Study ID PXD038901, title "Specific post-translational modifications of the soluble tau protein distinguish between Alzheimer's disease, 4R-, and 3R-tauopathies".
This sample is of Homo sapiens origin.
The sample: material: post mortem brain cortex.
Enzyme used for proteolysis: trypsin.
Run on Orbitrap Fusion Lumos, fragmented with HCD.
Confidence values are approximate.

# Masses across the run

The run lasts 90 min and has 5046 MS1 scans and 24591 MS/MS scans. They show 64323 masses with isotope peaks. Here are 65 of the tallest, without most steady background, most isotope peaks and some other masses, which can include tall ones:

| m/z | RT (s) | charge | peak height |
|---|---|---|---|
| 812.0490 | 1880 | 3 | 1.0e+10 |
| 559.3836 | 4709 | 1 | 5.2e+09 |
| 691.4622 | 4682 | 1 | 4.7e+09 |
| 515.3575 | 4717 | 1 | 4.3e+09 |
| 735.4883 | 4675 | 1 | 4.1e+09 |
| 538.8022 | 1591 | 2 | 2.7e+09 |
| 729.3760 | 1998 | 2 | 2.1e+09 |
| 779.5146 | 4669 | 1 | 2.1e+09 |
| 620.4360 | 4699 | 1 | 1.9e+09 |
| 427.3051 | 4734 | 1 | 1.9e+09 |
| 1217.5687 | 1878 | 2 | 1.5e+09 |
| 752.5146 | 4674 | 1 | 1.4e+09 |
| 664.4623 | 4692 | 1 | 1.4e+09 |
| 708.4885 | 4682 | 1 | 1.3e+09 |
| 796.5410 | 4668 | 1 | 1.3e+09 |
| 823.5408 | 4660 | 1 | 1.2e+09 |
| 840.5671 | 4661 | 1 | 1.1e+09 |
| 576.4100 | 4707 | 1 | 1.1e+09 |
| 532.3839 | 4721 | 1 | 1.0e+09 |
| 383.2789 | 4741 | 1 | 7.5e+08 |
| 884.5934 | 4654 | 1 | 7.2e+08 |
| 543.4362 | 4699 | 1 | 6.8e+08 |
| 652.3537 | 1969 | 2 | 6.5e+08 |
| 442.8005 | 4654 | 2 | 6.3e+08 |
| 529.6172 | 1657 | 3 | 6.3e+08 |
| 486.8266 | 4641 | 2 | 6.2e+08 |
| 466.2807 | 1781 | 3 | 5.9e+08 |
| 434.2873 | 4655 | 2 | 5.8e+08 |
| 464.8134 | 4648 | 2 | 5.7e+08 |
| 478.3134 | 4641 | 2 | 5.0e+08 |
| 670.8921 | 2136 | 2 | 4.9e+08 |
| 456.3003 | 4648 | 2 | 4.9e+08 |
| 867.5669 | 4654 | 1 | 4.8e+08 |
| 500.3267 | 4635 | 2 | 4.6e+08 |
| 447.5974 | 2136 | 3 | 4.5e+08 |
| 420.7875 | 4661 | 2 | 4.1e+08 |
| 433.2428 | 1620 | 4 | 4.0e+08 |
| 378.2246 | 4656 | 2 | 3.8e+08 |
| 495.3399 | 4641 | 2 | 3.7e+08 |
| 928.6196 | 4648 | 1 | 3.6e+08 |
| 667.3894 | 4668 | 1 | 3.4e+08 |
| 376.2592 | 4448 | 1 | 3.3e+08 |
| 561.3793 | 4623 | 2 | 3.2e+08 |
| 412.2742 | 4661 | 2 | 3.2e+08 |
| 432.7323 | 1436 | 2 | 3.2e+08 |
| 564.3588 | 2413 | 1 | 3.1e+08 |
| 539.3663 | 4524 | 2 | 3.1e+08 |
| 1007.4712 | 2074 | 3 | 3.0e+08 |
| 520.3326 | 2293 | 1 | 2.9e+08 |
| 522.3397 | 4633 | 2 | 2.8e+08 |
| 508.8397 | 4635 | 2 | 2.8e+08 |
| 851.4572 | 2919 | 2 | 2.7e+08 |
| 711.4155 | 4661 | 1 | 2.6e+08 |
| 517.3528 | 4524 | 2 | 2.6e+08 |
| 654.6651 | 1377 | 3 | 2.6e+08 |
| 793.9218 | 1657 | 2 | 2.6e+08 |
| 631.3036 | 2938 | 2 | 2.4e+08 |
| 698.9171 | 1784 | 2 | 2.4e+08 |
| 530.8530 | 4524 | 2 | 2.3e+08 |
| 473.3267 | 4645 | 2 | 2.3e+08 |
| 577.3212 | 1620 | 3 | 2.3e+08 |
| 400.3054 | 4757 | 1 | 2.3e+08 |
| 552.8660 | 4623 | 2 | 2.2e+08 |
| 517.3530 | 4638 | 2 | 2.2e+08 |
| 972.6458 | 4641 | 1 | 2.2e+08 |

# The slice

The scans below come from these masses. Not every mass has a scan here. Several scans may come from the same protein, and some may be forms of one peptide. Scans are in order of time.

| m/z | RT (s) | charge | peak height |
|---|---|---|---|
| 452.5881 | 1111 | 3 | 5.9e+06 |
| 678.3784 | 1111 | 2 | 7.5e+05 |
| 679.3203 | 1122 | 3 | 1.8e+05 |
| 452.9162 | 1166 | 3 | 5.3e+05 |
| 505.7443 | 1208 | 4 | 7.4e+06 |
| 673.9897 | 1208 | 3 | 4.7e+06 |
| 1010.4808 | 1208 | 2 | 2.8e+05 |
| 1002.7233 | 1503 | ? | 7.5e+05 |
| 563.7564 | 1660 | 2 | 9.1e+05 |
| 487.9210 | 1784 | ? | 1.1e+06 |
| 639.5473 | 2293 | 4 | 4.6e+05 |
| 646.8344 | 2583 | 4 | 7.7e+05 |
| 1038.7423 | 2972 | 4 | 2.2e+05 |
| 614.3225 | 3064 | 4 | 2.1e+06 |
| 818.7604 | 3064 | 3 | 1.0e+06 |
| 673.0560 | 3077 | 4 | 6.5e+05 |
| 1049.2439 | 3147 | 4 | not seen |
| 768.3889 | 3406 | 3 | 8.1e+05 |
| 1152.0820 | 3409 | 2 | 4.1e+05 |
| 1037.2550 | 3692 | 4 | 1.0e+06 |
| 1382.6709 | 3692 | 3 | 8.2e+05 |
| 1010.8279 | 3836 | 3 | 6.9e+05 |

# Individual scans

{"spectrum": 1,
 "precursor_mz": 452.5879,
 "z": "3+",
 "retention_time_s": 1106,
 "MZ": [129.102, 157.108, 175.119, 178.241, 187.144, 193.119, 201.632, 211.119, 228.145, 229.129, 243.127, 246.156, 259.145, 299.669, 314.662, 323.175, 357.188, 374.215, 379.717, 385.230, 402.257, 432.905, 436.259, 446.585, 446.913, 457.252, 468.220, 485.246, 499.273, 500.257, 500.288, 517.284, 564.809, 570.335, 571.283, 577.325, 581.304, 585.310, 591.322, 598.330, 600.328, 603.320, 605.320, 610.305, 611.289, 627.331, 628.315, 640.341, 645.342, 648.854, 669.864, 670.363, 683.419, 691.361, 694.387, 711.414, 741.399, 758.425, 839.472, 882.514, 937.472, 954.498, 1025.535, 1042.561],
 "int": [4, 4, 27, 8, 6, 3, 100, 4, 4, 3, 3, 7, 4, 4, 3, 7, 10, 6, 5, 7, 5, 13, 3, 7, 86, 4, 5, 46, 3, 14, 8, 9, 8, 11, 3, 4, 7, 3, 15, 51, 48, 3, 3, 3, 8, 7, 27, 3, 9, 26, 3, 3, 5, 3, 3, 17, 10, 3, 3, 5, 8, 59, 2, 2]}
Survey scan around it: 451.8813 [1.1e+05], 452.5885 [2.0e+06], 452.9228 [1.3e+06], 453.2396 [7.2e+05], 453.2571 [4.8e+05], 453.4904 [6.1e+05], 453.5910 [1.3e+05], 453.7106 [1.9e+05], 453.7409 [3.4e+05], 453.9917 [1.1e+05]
Leading candidate: RAEQLLQDARR, probability 99%
From: Laminin subunit beta-2 (LAMB2, P55268)
What each peak is:
m/z 201.632: y3 2+
m/z 446.913: prec-NH3 3+
m/z 954.498: b8
m/z 598.330: b5
m/z 600.328: y10 2+
m/z 485.246: b4
m/z 175.119: y1
m/z 628.315: y5-NH3
m/z 711.414: b6
m/z 591.322: b10 2+
m/z 500.257: y4-NH3
m/z 570.335: a5
m/z 741.399: y6-NH3
m/z 357.188: b3
m/z 645.342: y5
m/z 517.284: y4
m/z 564.809: y9 2+
m/z 937.472: b8-NH3
m/z 500.288: y8 2+
m/z 446.585: prec-H2O 3+
m/z 581.304: b5-NH3
m/z 323.175: y5 2+
m/z 385.230: y3-NH3
m/z 627.331: y5-H2O
m/z 402.257: y3
m/z 683.419: a6
m/z 379.717: y6 2+
m/z 468.220: b4-NH3
m/z 228.145: b2
m/z 211.119: b2-NH3
m/z 259.145: y4 2+
m/z 299.669: b5 2+
m/z 457.252: a4
m/z 157.108: y1-H2O
m/z 436.259: y7 2+
m/z 243.127: b4 2+
m/z 839.472: b7
m/z 193.119: y3-NH3 2+
m/z 694.387: b6-NH3
m/z 758.425: y6
m/z 499.273: y4-H2O
m/z 314.662: y5-NH3 2+
m/z 1025.535: b9

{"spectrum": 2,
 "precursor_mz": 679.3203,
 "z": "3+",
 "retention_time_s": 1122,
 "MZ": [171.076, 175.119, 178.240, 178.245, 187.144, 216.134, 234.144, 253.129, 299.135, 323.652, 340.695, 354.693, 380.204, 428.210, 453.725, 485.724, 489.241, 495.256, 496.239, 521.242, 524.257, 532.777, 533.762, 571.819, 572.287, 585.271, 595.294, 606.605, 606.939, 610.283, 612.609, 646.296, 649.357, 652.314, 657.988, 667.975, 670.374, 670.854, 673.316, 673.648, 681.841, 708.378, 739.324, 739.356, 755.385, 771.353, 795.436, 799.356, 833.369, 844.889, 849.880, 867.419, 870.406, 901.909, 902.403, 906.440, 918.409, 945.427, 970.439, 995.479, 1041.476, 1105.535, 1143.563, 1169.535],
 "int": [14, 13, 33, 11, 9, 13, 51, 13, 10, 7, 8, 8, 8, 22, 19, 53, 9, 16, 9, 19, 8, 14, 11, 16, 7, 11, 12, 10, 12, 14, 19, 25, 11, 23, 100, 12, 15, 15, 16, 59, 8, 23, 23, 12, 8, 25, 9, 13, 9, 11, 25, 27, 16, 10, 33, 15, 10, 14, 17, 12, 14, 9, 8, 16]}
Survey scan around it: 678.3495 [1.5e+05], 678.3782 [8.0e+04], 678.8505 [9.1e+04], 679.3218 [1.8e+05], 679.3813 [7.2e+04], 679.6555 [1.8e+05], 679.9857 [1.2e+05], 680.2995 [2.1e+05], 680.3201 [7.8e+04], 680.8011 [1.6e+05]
Leading candidate: HRTEALM[Oxidation]DAQKEDFNSK, probability 99%
From: Laminin subunit beta-2 (LAMB2, P55268)
What each peak is:
m/z 657.988: prec-CH4SO 3+
m/z 673.648: prec-NH3 3+
m/z 485.724: b8 2+
m/z 234.144: y2
m/z 867.419: y7
m/z 771.353: b13 2+
m/z 739.324: y6
m/z 708.378: b6
m/z 428.210: b7 2+
m/z 521.242: b9 2+
m/z 970.439: b8
m/z 495.256: y4
m/z 1169.535: b10
m/z 673.316: prec-H2O 3+
m/z 906.440: b8-CH4SO
m/z 945.427: b16 2+
m/z 1041.476: b9
m/z 610.283: y5
m/z 216.134: y2-H2O
m/z 595.294: b5
m/z 995.479: y8
m/z 533.762: y9 2+
m/z 585.271: b10 2+
m/z 844.889: b14 2+
m/z 901.909: b15 2+
m/z 1105.535: b10-CH4SO
m/z 489.241: y8-H2O 2+
m/z 524.257: b4
m/z 354.693: b6 2+

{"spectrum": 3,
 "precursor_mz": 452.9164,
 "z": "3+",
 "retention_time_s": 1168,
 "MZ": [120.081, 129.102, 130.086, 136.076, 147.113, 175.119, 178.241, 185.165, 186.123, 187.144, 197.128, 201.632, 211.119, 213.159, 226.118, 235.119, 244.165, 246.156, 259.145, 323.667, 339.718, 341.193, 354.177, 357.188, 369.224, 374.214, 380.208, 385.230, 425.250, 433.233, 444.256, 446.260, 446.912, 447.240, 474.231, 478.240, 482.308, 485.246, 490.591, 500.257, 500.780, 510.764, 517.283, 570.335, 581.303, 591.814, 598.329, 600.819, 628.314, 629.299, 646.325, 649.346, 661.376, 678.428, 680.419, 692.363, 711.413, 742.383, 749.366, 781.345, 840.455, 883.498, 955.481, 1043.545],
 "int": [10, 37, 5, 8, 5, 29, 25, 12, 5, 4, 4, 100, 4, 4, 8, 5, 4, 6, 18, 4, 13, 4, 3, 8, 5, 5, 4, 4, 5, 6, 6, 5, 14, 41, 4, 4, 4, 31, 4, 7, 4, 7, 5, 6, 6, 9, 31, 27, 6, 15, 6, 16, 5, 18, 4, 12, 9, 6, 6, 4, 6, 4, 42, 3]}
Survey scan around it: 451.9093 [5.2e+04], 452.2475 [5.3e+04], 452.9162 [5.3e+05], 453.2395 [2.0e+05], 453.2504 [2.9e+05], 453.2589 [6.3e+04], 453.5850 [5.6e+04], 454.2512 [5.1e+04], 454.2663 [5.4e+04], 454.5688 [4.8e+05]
Compared with scan 1, this peptide measures about 0.99 Da heavier. The peaks in common include scan 1's b3, b4, b5, b6, y1, y3 2+, y4 and y4 2+. Shifted by that mass, divided by the ion's charge: that scan's b7 to 840.455, b8 to 955.481, b10 2+ to 591.814, y5 to 646.325, y5 2+ to 323.667.
Leading candidate: RAEQLLQ[Deamidated]DARR, probability 99%
From: Laminin subunit beta-2 (LAMB2, P55268)
What each peak is:
m/z 201.632: y3 2+
m/z 955.481: b8
m/z 447.240: prec-NH3 3+
m/z 598.329: b5
m/z 485.246: b4
m/z 175.119: y1
m/z 600.819: y10 2+
m/z 259.145: y4 2+
m/z 629.299: y5-NH3
m/z 446.912: prec-H2O 3+
m/z 591.814: b10 2+
m/z 711.413: b6
m/z 357.188: b3
m/z 500.257: y4-NH3
m/z 646.325: y5
m/z 581.303: b5-NH3
m/z 742.383: y6-NH3
m/z 628.314: y5-H2O
m/z 840.455: b7
m/z 570.335: a5
m/z 517.283: y4
m/z 380.208: y6 2+
m/z 385.230: y3-NH3
m/z 323.667: y5 2+
m/z 211.119: b2-NH3
m/z 500.780: y8 2+
m/z 478.240: b8 2+

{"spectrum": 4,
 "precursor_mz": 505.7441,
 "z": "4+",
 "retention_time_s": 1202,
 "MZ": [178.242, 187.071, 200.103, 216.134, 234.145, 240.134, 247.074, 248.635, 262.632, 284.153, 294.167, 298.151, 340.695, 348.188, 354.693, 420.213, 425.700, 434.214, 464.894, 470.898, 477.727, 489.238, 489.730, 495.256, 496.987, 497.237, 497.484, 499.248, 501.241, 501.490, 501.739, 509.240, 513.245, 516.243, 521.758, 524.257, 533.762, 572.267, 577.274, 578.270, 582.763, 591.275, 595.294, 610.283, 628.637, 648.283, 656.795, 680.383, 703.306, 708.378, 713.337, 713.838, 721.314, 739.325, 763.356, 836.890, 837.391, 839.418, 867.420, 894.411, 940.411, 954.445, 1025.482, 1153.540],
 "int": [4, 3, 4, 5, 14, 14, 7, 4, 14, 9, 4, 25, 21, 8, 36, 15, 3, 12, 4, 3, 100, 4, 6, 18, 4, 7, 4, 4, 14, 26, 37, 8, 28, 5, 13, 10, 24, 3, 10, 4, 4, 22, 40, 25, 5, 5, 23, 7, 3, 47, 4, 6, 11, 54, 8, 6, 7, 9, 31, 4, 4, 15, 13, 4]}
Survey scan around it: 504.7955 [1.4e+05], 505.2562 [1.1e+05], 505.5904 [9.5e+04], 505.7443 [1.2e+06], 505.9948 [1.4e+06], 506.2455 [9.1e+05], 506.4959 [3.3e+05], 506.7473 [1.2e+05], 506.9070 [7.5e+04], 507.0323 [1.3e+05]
Against scan 2, this peptide measures about 15.99 Da lighter. Recurring here: scan 2's b6, b6 2+, y2, y4, y5, y6, y7 and y9 2+. Moved by the same mass, divided by the ion's charge: that scan's b7 2+ to 420.213, b8 to 954.445, b8 2+ to 477.727, b9 to 1025.482, b9 2+ to 513.245.
Leading candidate: HRTEALMDAQKEDFNSK, probability 99%
From: Laminin subunit beta-2 (LAMB2, P55268)
What each peak is:
m/z 477.727: b8 2+
m/z 739.325: y6
m/z 708.378: b6
m/z 595.294: b5
m/z 501.739: prec-NH3 4+ iso1
m/z 354.693: b6 2+
m/z 867.420: y7
m/z 513.245: b9 2+
m/z 501.490: prec-NH3 4+
m/z 610.283: y5
m/z 298.151: b5 2+
m/z 533.762: y9 2+
m/z 656.795: y11 2+
m/z 591.275: y10 2+
m/z 495.256: y4
m/z 954.445: b8
m/z 420.213: b7 2+
m/z 501.241: prec-H2O 4+
m/z 262.632: b4 2+
m/z 234.145: y2
m/z 1025.482: b9
m/z 434.214: y7 2+
m/z 721.314: y6-H2O
m/z 524.257: b4
m/z 577.274: b10 2+
m/z 839.418: b7
m/z 763.356: b13 2+
m/z 509.240: b13 3+
m/z 348.188: y3
m/z 837.391: b14 2+ iso1
m/z 247.074: int MD
m/z 680.383: a6
m/z 836.890: b14 2+
m/z 713.838: y12 2+ iso1
m/z 489.730: y8-NH3 2+
m/z 648.283: y11-NH3 2+
m/z 216.134: y2-H2O
m/z 713.337: y12 2+
m/z 582.763: y10-NH3 2+
m/z 578.270: b5-NH3
m/z 200.103: int AQ
m/z 1153.540: b10
m/z 294.167: b2
m/z 489.238: y8-H2O 2+
m/z 470.898: b12 3+
m/z 425.700: y7-NH3 2+
m/z 187.071: int DA

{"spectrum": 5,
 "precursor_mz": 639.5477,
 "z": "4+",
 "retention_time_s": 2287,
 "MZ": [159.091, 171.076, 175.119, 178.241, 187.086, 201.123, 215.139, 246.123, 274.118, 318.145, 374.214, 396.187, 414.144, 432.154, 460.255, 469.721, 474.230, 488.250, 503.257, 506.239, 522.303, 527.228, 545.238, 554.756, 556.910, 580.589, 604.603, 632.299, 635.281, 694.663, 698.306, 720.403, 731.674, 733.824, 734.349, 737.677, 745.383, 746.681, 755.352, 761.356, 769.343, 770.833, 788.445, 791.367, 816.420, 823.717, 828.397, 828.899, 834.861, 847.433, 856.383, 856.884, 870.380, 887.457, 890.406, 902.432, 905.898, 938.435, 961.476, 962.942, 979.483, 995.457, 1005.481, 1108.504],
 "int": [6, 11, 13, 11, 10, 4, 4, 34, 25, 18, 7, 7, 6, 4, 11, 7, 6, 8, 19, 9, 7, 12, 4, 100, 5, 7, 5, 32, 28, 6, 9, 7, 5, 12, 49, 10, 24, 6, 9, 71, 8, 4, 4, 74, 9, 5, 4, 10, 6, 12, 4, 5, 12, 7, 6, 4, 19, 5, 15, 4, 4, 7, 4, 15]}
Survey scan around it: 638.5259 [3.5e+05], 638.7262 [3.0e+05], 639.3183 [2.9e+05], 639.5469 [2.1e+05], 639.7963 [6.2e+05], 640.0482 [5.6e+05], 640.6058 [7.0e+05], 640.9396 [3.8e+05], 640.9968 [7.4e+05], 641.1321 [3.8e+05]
Leading candidate: SWAEDEKQKAETVQAALEEAQR and a calcium ion in place of two protons (+37.947 Da), position not fixed by the fragments, probability 90%
From: Laminin subunit beta-2 (LAMB2, P55268)
What each peak is:
m/z 761.356: y20 3+
m/z 246.123: a2
m/z 632.299: y5
m/z 274.118: b2
m/z 745.383: y6
m/z 905.898: b16 2+
m/z 503.257: y4
m/z 175.119: y1
m/z 870.380: b15 2+
m/z 737.677: y19 3+
m/z 816.420: y7
m/z 374.214: y3
m/z 887.457: y8
m/z 580.589: b15 3+
m/z 834.861: b14 2+
m/z 694.663: y18 3+
m/z 159.091: W immonium
m/z 556.910: b14 3+
m/z 201.123: int TV
m/z 770.833: b13 2+

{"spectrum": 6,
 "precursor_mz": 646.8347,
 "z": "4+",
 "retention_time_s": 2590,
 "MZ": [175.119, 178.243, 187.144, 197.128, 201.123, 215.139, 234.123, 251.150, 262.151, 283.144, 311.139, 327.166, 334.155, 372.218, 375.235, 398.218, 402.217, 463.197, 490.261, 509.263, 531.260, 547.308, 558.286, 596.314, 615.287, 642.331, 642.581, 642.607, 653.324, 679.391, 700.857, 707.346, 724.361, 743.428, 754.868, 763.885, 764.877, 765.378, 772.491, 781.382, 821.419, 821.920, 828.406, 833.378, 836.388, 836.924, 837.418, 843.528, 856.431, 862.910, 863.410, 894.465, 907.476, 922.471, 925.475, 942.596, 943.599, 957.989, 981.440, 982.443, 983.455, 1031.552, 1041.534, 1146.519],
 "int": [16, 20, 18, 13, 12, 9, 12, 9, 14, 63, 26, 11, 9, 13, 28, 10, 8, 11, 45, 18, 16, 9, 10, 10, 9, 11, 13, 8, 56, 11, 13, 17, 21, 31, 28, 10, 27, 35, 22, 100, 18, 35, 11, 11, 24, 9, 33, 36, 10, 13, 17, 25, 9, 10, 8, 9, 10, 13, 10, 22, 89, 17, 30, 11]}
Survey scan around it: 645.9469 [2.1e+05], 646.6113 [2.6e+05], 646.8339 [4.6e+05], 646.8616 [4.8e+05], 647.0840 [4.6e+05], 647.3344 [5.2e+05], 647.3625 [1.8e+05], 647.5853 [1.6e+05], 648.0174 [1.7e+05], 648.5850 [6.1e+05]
Leading candidate: QLDQHLDLLKHSN[Deamidated]FLGAYDSIR, probability 80%
From: Laminin subunit beta-2 (LAMB2, P55268), if the peptide is right
What each peak is:
m/z 781.382: y7
m/z 653.324: y5
m/z 490.261: y4
m/z 837.418: b14-NH3 2+
m/z 1041.534: y9
m/z 375.235: y3
m/z 894.465: y8
m/z 724.361: y6
m/z 175.119: y1
m/z 642.581: prec-NH3 4+
m/z 957.989: b17-NH3 2+
m/z 642.331: prec-H2O 4+
m/z 327.166: y5 2+
m/z 833.378: b7-NH3
m/z 763.885: b13-NH3 2+
m/z 922.471: b16-NH3 2+
m/z 836.924: b14-H2O 2+
m/z 925.475: y16 2+

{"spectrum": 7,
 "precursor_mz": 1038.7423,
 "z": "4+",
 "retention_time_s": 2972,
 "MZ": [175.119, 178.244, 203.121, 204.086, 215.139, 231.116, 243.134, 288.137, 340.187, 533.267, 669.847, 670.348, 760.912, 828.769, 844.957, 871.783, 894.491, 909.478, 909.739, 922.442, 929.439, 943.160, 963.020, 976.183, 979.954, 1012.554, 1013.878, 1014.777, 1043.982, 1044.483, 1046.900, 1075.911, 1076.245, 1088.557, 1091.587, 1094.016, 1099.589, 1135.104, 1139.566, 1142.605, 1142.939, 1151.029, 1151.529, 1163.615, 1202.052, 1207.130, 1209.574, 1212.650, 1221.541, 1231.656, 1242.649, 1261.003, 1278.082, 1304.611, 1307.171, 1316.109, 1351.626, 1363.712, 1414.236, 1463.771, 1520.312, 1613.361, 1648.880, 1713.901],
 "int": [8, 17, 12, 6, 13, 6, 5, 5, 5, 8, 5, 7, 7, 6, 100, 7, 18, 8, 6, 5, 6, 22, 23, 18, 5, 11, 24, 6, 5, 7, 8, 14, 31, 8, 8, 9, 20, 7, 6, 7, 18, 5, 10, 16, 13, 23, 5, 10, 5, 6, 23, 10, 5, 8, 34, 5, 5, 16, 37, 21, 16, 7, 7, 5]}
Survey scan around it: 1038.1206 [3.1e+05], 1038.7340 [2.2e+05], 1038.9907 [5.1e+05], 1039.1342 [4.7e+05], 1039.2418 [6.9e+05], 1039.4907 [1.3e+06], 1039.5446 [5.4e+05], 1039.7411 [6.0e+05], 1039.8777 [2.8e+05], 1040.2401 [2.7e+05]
Leading candidate: EIGEATEHLTQLEADLTDVQDENFN[Deamidated]ANHALSGLERDR, probability 30%; alternatively EIGEATEHLTQLEADLTDVQDEN[Deamidated]FNANHALSGLERDR, probability 20%; alternatively EIGEATEHLTQLEADLTDVQDENFNAN[Deamidated]HALSGLERDR, probability 10%
From: Laminin subunit beta-2 (LAMB2, P55268), if the peptide is right
What each peak is for the leading candidate:
m/z 215.139: a2
m/z 1151.529: y20 2+ iso1
m/z 175.119: y1
m/z 670.348: y12 2+ iso1
m/z 1044.483: y18 2+ iso1
m/z 922.442: y16 2+
m/z 669.847: y12 2+
m/z 1151.029: y20 2+
m/z 979.954: y17 2+
m/z 243.134: b2
m/z 1043.982: y18 2+
m/z 1209.574: b11

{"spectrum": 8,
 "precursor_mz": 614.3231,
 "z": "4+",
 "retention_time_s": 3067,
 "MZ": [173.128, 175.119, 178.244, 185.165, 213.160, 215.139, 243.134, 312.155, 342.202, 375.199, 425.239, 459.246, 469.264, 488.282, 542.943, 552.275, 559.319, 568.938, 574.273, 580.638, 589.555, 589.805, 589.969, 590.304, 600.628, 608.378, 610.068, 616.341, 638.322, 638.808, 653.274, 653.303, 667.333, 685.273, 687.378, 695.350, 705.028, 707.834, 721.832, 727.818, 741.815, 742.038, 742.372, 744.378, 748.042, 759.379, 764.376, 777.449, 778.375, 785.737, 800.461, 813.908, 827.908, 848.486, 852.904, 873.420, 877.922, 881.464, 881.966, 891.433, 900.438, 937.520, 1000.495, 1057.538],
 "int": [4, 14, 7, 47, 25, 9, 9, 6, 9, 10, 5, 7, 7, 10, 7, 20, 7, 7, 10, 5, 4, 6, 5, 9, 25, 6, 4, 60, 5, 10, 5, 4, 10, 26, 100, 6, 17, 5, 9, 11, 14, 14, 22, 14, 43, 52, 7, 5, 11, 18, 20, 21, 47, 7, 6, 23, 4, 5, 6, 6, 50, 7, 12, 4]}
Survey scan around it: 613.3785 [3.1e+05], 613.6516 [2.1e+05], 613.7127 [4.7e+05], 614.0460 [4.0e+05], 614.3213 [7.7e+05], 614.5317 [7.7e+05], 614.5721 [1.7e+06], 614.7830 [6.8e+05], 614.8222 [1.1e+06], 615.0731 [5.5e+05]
Leading candidate: VLELSIPASAEQIQHLAGAIAER with a potassium ion in place of a proton (+37.956 Da); the site is not settled, probability 90%
From: Laminin subunit beta-2 (LAMB2, P55268)
What each peak is:
m/z 687.378: y7
m/z 616.341: y6
m/z 900.438: y17 2+
m/z 185.165: a2
m/z 827.908: b15 2+
m/z 748.042: y21 3+
m/z 600.628: y17 3+
m/z 213.160: b2
m/z 800.461: y8
m/z 785.737: y22 3+
m/z 705.028: y20 3+
m/z 175.119: y1
m/z 1000.495: y19 2+
m/z 375.199: y3
m/z 488.282: y4
m/z 667.333: y19 3+
m/z 342.202: b3
m/z 243.134: int LE
m/z 215.139: int LE-CO
m/z 469.264: y9 2+
m/z 937.520: y9
m/z 559.319: y5
m/z 589.805: y22 4+ iso1
m/z 891.433: y17-H2O 2+
m/z 638.322: y18 3+
m/z 589.555: y22 4+
m/z 610.068: prec-NH3 4+

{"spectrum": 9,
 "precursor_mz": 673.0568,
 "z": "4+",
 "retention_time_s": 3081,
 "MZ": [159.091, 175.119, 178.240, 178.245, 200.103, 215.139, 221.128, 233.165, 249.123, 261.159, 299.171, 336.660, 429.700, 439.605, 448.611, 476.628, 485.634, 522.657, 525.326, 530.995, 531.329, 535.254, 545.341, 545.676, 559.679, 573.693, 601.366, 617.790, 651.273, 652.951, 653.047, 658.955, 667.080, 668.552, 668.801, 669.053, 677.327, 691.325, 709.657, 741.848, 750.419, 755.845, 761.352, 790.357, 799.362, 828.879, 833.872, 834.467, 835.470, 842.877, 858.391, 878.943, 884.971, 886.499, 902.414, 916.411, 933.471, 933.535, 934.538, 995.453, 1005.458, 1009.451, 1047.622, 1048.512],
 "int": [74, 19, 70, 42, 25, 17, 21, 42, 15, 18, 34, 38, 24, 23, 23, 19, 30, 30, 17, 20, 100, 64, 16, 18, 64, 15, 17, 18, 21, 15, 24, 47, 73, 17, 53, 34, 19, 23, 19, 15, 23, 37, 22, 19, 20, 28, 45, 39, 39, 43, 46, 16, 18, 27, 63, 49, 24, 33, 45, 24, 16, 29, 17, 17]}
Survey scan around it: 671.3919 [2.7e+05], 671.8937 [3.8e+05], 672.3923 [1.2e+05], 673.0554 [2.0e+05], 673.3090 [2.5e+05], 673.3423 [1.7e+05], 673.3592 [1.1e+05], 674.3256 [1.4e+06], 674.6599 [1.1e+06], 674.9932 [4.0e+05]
Leading candidate: AQELQQTGVLGAFESSFWHMQEK plus a calcium ion in place of two protons (+37.947 Da), site not determined, probability 40%
From: Laminin subunit beta-2 (LAMB2, P55268), if the peptide is right
What each peak is:
m/z 159.091: W immonium
m/z 535.254: y4
m/z 668.801: prec-NH3 4+
m/z 858.391: y6
m/z 336.660: y5 2+
m/z 669.053: prec-NH3 4+ iso1
m/z 200.103: b2
m/z 429.700: y6 2+
m/z 668.552: prec-H2O 4+
m/z 1005.458: y7

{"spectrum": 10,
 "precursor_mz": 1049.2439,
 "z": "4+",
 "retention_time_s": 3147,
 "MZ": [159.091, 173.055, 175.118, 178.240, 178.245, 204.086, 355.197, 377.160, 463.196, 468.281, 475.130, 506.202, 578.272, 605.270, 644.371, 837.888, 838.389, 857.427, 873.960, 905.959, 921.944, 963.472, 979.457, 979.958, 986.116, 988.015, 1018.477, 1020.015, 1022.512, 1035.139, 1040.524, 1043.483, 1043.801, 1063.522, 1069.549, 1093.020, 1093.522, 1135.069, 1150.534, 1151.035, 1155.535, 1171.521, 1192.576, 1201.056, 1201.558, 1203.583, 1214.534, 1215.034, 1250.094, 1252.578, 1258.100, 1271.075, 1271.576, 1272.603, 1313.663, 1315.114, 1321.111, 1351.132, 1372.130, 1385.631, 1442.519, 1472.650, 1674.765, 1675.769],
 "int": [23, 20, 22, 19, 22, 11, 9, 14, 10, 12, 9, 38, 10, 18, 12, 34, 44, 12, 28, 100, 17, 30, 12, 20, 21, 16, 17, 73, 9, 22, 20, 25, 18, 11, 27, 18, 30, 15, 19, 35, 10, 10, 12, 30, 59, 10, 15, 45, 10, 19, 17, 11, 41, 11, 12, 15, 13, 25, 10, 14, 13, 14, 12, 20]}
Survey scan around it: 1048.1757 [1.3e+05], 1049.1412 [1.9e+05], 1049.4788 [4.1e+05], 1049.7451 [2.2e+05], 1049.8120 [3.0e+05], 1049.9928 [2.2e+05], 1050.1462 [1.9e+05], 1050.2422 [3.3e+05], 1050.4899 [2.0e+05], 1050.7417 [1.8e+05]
Leading candidate: [Carbamyl]-EIGEATEHLTQLEADLTDVQDENFNANHALSGLERDR, probability 35%
From: Laminin subunit beta-2 (LAMB2, P55268), if the peptide is right
What each peak is:
m/z 1201.558: y21 2+ iso1
m/z 1151.035: y20 2+ iso1
m/z 1093.522: y19 2+ iso1
m/z 1201.056: y21 2+
m/z 1043.483: y18 2+
m/z 175.118: y1
m/z 173.055: b1
m/z 979.958: y17 2+ iso1
m/z 1252.578: b11
m/z 1150.534: y20 2+
m/z 1093.020: y19 2+
m/z 921.944: y16 2+
m/z 1315.114: y23 2+
m/z 979.457: y17 2+
m/z 857.427: y15 2+

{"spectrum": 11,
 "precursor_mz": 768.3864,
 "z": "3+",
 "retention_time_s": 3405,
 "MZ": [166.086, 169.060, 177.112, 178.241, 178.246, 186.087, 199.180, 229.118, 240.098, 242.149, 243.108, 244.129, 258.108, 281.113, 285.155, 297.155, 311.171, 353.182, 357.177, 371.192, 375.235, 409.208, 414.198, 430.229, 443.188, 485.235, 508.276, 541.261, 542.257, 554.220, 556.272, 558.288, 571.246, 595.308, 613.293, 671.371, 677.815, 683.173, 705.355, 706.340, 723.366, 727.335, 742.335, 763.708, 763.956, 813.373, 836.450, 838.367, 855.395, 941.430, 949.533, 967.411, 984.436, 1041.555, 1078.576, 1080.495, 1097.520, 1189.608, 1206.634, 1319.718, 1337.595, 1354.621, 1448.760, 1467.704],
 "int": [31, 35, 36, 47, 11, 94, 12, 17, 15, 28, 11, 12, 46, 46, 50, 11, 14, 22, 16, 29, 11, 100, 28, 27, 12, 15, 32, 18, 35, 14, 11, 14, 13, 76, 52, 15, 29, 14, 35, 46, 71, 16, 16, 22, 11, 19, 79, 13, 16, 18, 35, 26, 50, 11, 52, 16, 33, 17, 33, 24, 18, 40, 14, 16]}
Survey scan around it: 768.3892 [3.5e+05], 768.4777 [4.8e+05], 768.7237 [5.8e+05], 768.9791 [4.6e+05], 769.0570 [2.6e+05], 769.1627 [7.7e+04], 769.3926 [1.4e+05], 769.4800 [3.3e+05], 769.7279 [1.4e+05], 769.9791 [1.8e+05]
Leading candidate: GQVEQANQELQELIQSVKDF, probability 99%
From: Laminin subunit beta-2 (LAMB2, P55268)
What each peak is:
m/z 409.208: y3
m/z 186.087: b2
m/z 836.450: y7
m/z 595.308: y5
m/z 723.366: y6
m/z 613.293: b6
m/z 1078.576: y9
m/z 984.436: b9
m/z 285.155: b3
m/z 281.113: y2
m/z 258.108: int EQ
m/z 706.340: y6-NH3
m/z 1354.621: b12
m/z 949.533: y8
m/z 169.060: b2-NH3
m/z 705.355: y6-H2O
m/z 542.257: b5
m/z 1206.634: y10
m/z 1097.520: b10
m/z 508.276: y4
m/z 166.086: y1
m/z 371.192: int QEL
m/z 414.198: b4
m/z 242.149: int LQ
m/z 430.229: int SVKD
m/z 967.411: b9-NH3
m/z 1319.718: y11
m/z 353.182: y6-H2O 2+
m/z 1337.595: b12-NH3
m/z 1189.608: y10-NH3
m/z 229.118: int VE
m/z 1080.495: b10-NH3
m/z 1467.704: b13
m/z 855.395: b8
m/z 727.335: b7
m/z 357.177: int QVE
m/z 485.235: int QVEQ
m/z 240.098: int EQ-H2O
m/z 1448.760: y12
m/z 838.367: b8-NH3
m/z 443.188: int EQAN
m/z 244.129: int KD
m/z 243.108: int NQ

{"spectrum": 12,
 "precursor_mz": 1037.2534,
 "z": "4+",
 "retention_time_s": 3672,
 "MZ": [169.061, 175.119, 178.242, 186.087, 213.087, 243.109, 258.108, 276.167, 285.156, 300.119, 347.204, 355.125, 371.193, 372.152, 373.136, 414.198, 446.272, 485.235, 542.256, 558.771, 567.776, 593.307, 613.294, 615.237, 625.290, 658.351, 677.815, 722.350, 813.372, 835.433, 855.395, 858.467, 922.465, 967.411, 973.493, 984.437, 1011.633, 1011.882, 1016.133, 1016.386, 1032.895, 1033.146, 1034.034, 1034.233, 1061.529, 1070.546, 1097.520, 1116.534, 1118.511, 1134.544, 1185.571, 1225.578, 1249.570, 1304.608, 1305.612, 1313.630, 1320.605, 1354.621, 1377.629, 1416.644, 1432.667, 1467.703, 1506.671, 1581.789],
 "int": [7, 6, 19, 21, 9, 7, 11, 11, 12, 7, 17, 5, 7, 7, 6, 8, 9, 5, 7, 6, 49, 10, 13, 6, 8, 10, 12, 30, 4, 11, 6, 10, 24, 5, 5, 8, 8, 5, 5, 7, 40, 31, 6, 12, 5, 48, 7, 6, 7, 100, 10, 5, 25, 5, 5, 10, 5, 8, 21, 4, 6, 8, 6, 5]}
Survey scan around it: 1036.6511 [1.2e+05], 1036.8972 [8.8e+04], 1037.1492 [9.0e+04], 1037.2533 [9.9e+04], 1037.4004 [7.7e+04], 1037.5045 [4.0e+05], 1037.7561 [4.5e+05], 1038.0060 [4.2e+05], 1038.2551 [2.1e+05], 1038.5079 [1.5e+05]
Against scan 11, this peptide measures about 1842.85 Da heavier. Recurring here: scan 11's b4, b5, b6, b8, b9, b10, b12 and b13.
Leading candidate: GQVEQANQELQELIQSVKDFLNQEGADPDSIEM[Oxidation]VATR, probability 99%
From: Laminin subunit beta-2 (LAMB2, P55268)
What each peak is:
m/z 1134.544: y10
m/z 567.776: y10 2+
m/z 1070.546: y10-CH4SO
m/z 722.350: y6
m/z 1249.570: y11
m/z 922.465: y8
m/z 1377.629: y13
m/z 186.087: b2
m/z 347.204: y3
m/z 613.294: b6
m/z 285.156: b3
m/z 276.167: y2
m/z 258.108: int EQ
m/z 835.433: y7
m/z 1185.571: y11-CH4SO
m/z 858.467: y8-CH4SO
m/z 658.351: y6-CH4SO
m/z 1313.630: y13-CH4SO
m/z 593.307: y5
m/z 213.087: int DP
m/z 446.272: y4
m/z 414.198: b4
m/z 1354.621: b12
m/z 984.437: b9
m/z 625.290: y11 2+
m/z 1467.703: b13
m/z 1097.520: b10
m/z 169.061: b2-NH3
m/z 243.109: int NQ
m/z 371.193: int QEL
m/z 542.256: b5
m/z 372.152: int NQE
m/z 300.119: int PDS
m/z 175.119: y1
m/z 1506.671: y14
m/z 558.771: y10-H2O 2+
m/z 1116.534: y10-H2O
m/z 855.395: b8
m/z 373.136: int EGAD
m/z 1225.578: b11
m/z 973.493: y9-CH4SO
m/z 1320.605: y12
m/z 485.235: int QVEQ
m/z 1581.789: y28 2+
m/z 967.411: b9-NH3

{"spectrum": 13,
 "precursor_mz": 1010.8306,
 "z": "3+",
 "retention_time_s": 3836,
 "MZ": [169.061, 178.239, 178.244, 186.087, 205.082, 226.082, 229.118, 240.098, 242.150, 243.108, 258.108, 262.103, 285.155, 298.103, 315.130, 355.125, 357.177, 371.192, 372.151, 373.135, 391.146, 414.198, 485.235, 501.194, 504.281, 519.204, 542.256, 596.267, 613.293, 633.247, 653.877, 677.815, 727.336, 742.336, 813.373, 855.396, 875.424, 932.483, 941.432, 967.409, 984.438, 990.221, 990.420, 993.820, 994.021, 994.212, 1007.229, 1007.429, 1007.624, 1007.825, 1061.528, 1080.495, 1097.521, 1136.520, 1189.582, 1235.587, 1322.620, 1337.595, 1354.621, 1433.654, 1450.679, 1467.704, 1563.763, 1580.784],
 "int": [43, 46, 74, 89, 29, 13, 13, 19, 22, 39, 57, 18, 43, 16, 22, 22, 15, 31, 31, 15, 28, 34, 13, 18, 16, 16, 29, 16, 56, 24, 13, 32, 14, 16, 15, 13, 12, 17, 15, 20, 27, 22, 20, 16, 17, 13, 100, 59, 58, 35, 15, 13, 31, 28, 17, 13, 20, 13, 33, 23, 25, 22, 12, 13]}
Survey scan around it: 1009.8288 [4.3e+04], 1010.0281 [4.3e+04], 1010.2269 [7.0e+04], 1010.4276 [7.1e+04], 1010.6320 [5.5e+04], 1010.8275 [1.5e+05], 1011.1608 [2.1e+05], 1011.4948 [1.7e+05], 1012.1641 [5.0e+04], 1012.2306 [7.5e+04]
Against scan 11, this peptide measures about 727.33 Da heavier. The peaks in common include scan 11's b5, b6, b7, b8, b9, b10, b12 and b13. Moved by the same mass: that scan's y3 to 1136.520 (y10 here), y4 to 1235.587 (y11 here), y5 to 1322.620 (y12 here), y6 to 1450.679 (y13 here), y7 to 1563.763 (y14 here).
Leading candidate: GQVEQANQELQELIQSVKDFLNQEGAD, probability 99%
From: Laminin subunit beta-2 (LAMB2, P55268)
What each peak is:
m/z 186.087: b2
m/z 258.108: int EQ
m/z 613.293: b6
m/z 285.155: b3
m/z 169.061: b2-NH3
m/z 243.108: int NQ
m/z 414.198: b4
m/z 1354.621: b12
m/z 1097.521: b10
m/z 372.151: int NQE
m/z 371.192: int QEL
m/z 542.256: b5
m/z 205.082: y2
m/z 391.146: y4
m/z 1136.520: y10
m/z 984.438: b9
m/z 1450.679: y13
m/z 633.247: y6
m/z 1433.654: y13-NH3
m/z 242.150: int LQ
m/z 1467.704: b13
m/z 315.130: int QEG
m/z 990.420: y9-H2O
m/z 1322.620: y12
m/z 967.409: b9-NH3
m/z 240.098: int EQ-H2O
m/z 262.103: y3
m/z 501.194: y5-H2O
m/z 596.267: b6-NH3
m/z 504.281: int KDFL
m/z 519.204: y5
m/z 373.135: y4-H2O
m/z 357.177: int QVE
m/z 727.336: b7
m/z 485.235: int QVEQ
m/z 1580.784: b14
m/z 1080.495: b10-NH3
m/z 1235.587: y11
m/z 1337.595: b12-NH3
m/z 855.396: b8
m/z 229.118: int VE
m/z 1563.763: y14

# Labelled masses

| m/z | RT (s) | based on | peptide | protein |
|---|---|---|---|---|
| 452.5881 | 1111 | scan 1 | RAEQLLQDARR | LAMB2 |
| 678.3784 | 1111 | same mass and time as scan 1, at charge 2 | RAEQLLQDARR | LAMB2 |
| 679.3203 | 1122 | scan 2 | HRTEALM[Oxidation]DAQKEDFNSK | LAMB2 |
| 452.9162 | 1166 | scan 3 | RAEQLLQ[Deamidated]DARR | LAMB2 |
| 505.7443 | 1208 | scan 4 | HRTEALMDAQKEDFNSK | LAMB2 |
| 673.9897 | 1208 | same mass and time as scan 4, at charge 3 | HRTEALMDAQKEDFNSK | LAMB2 |
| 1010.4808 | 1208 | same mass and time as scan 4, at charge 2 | HRTEALMDAQKEDFNSK | LAMB2 |
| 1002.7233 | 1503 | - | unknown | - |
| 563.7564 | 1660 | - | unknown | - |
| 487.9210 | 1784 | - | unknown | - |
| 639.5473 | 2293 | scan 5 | SWAEDEKQKAETVQAALEEAQR plus a calcium ion in place of two protons (+37.947 Da), site not determined | LAMB2 |
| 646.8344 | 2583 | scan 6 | QLDQHLDLLKHSN[Deamidated]FLGAYDSIR (uncertain) | LAMB2, if the peptide is right |
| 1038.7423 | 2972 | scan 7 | EIGEATEHLTQLEADLTDVQDENFN[Deamidated]ANHALSGLERDR (only a guess) | LAMB2, if the peptide is right |
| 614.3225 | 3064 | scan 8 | VLELSIPASAEQIQHLAGAIAER plus a potassium ion in place of a proton (+37.956 Da), site not determined | LAMB2 |
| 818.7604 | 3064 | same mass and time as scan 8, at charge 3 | VLELSIPASAEQIQHLAGAIAER and a potassium ion in place of a proton (+37.956 Da), position not fixed by the fragments | LAMB2 |
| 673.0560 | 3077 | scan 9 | AQELQQTGVLGAFESSFWHMQEK with a calcium ion in place of two protons (+37.947 Da) (unlocalised) (only a guess) | LAMB2, if the peptide is right |
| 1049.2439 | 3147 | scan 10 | [Carbamyl]-EIGEATEHLTQLEADLTDVQDENFNANHALSGLERDR (only a guess) | LAMB2, if the peptide is right |
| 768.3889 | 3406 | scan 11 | GQVEQANQELQELIQSVKDF | LAMB2 |
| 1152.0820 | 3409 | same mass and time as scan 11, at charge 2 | GQVEQANQELQELIQSVKDF | LAMB2 |
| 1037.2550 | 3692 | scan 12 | GQVEQANQELQELIQSVKDFLNQEGADPDSIEM[Oxidation]VATR | LAMB2 |
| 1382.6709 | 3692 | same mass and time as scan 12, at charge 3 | GQVEQANQELQELIQSVKDFLNQEGADPDSIEM[Oxidation]VATR | LAMB2 |
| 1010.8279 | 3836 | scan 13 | GQVEQANQELQELIQSVKDFLNQEGAD | LAMB2 |

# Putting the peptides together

- Scans 1, 2, 3, 4, 5, 8, 11, 12 and 13: 7 peptides of Laminin subunit beta-2 (LAMB2, P55268). These scans cover residues 1366-1382, 1503-1562, 1582-1592 and 1595-1616 of its 1798 residues. Scans 6, 7, 9 and 10 may belong here too.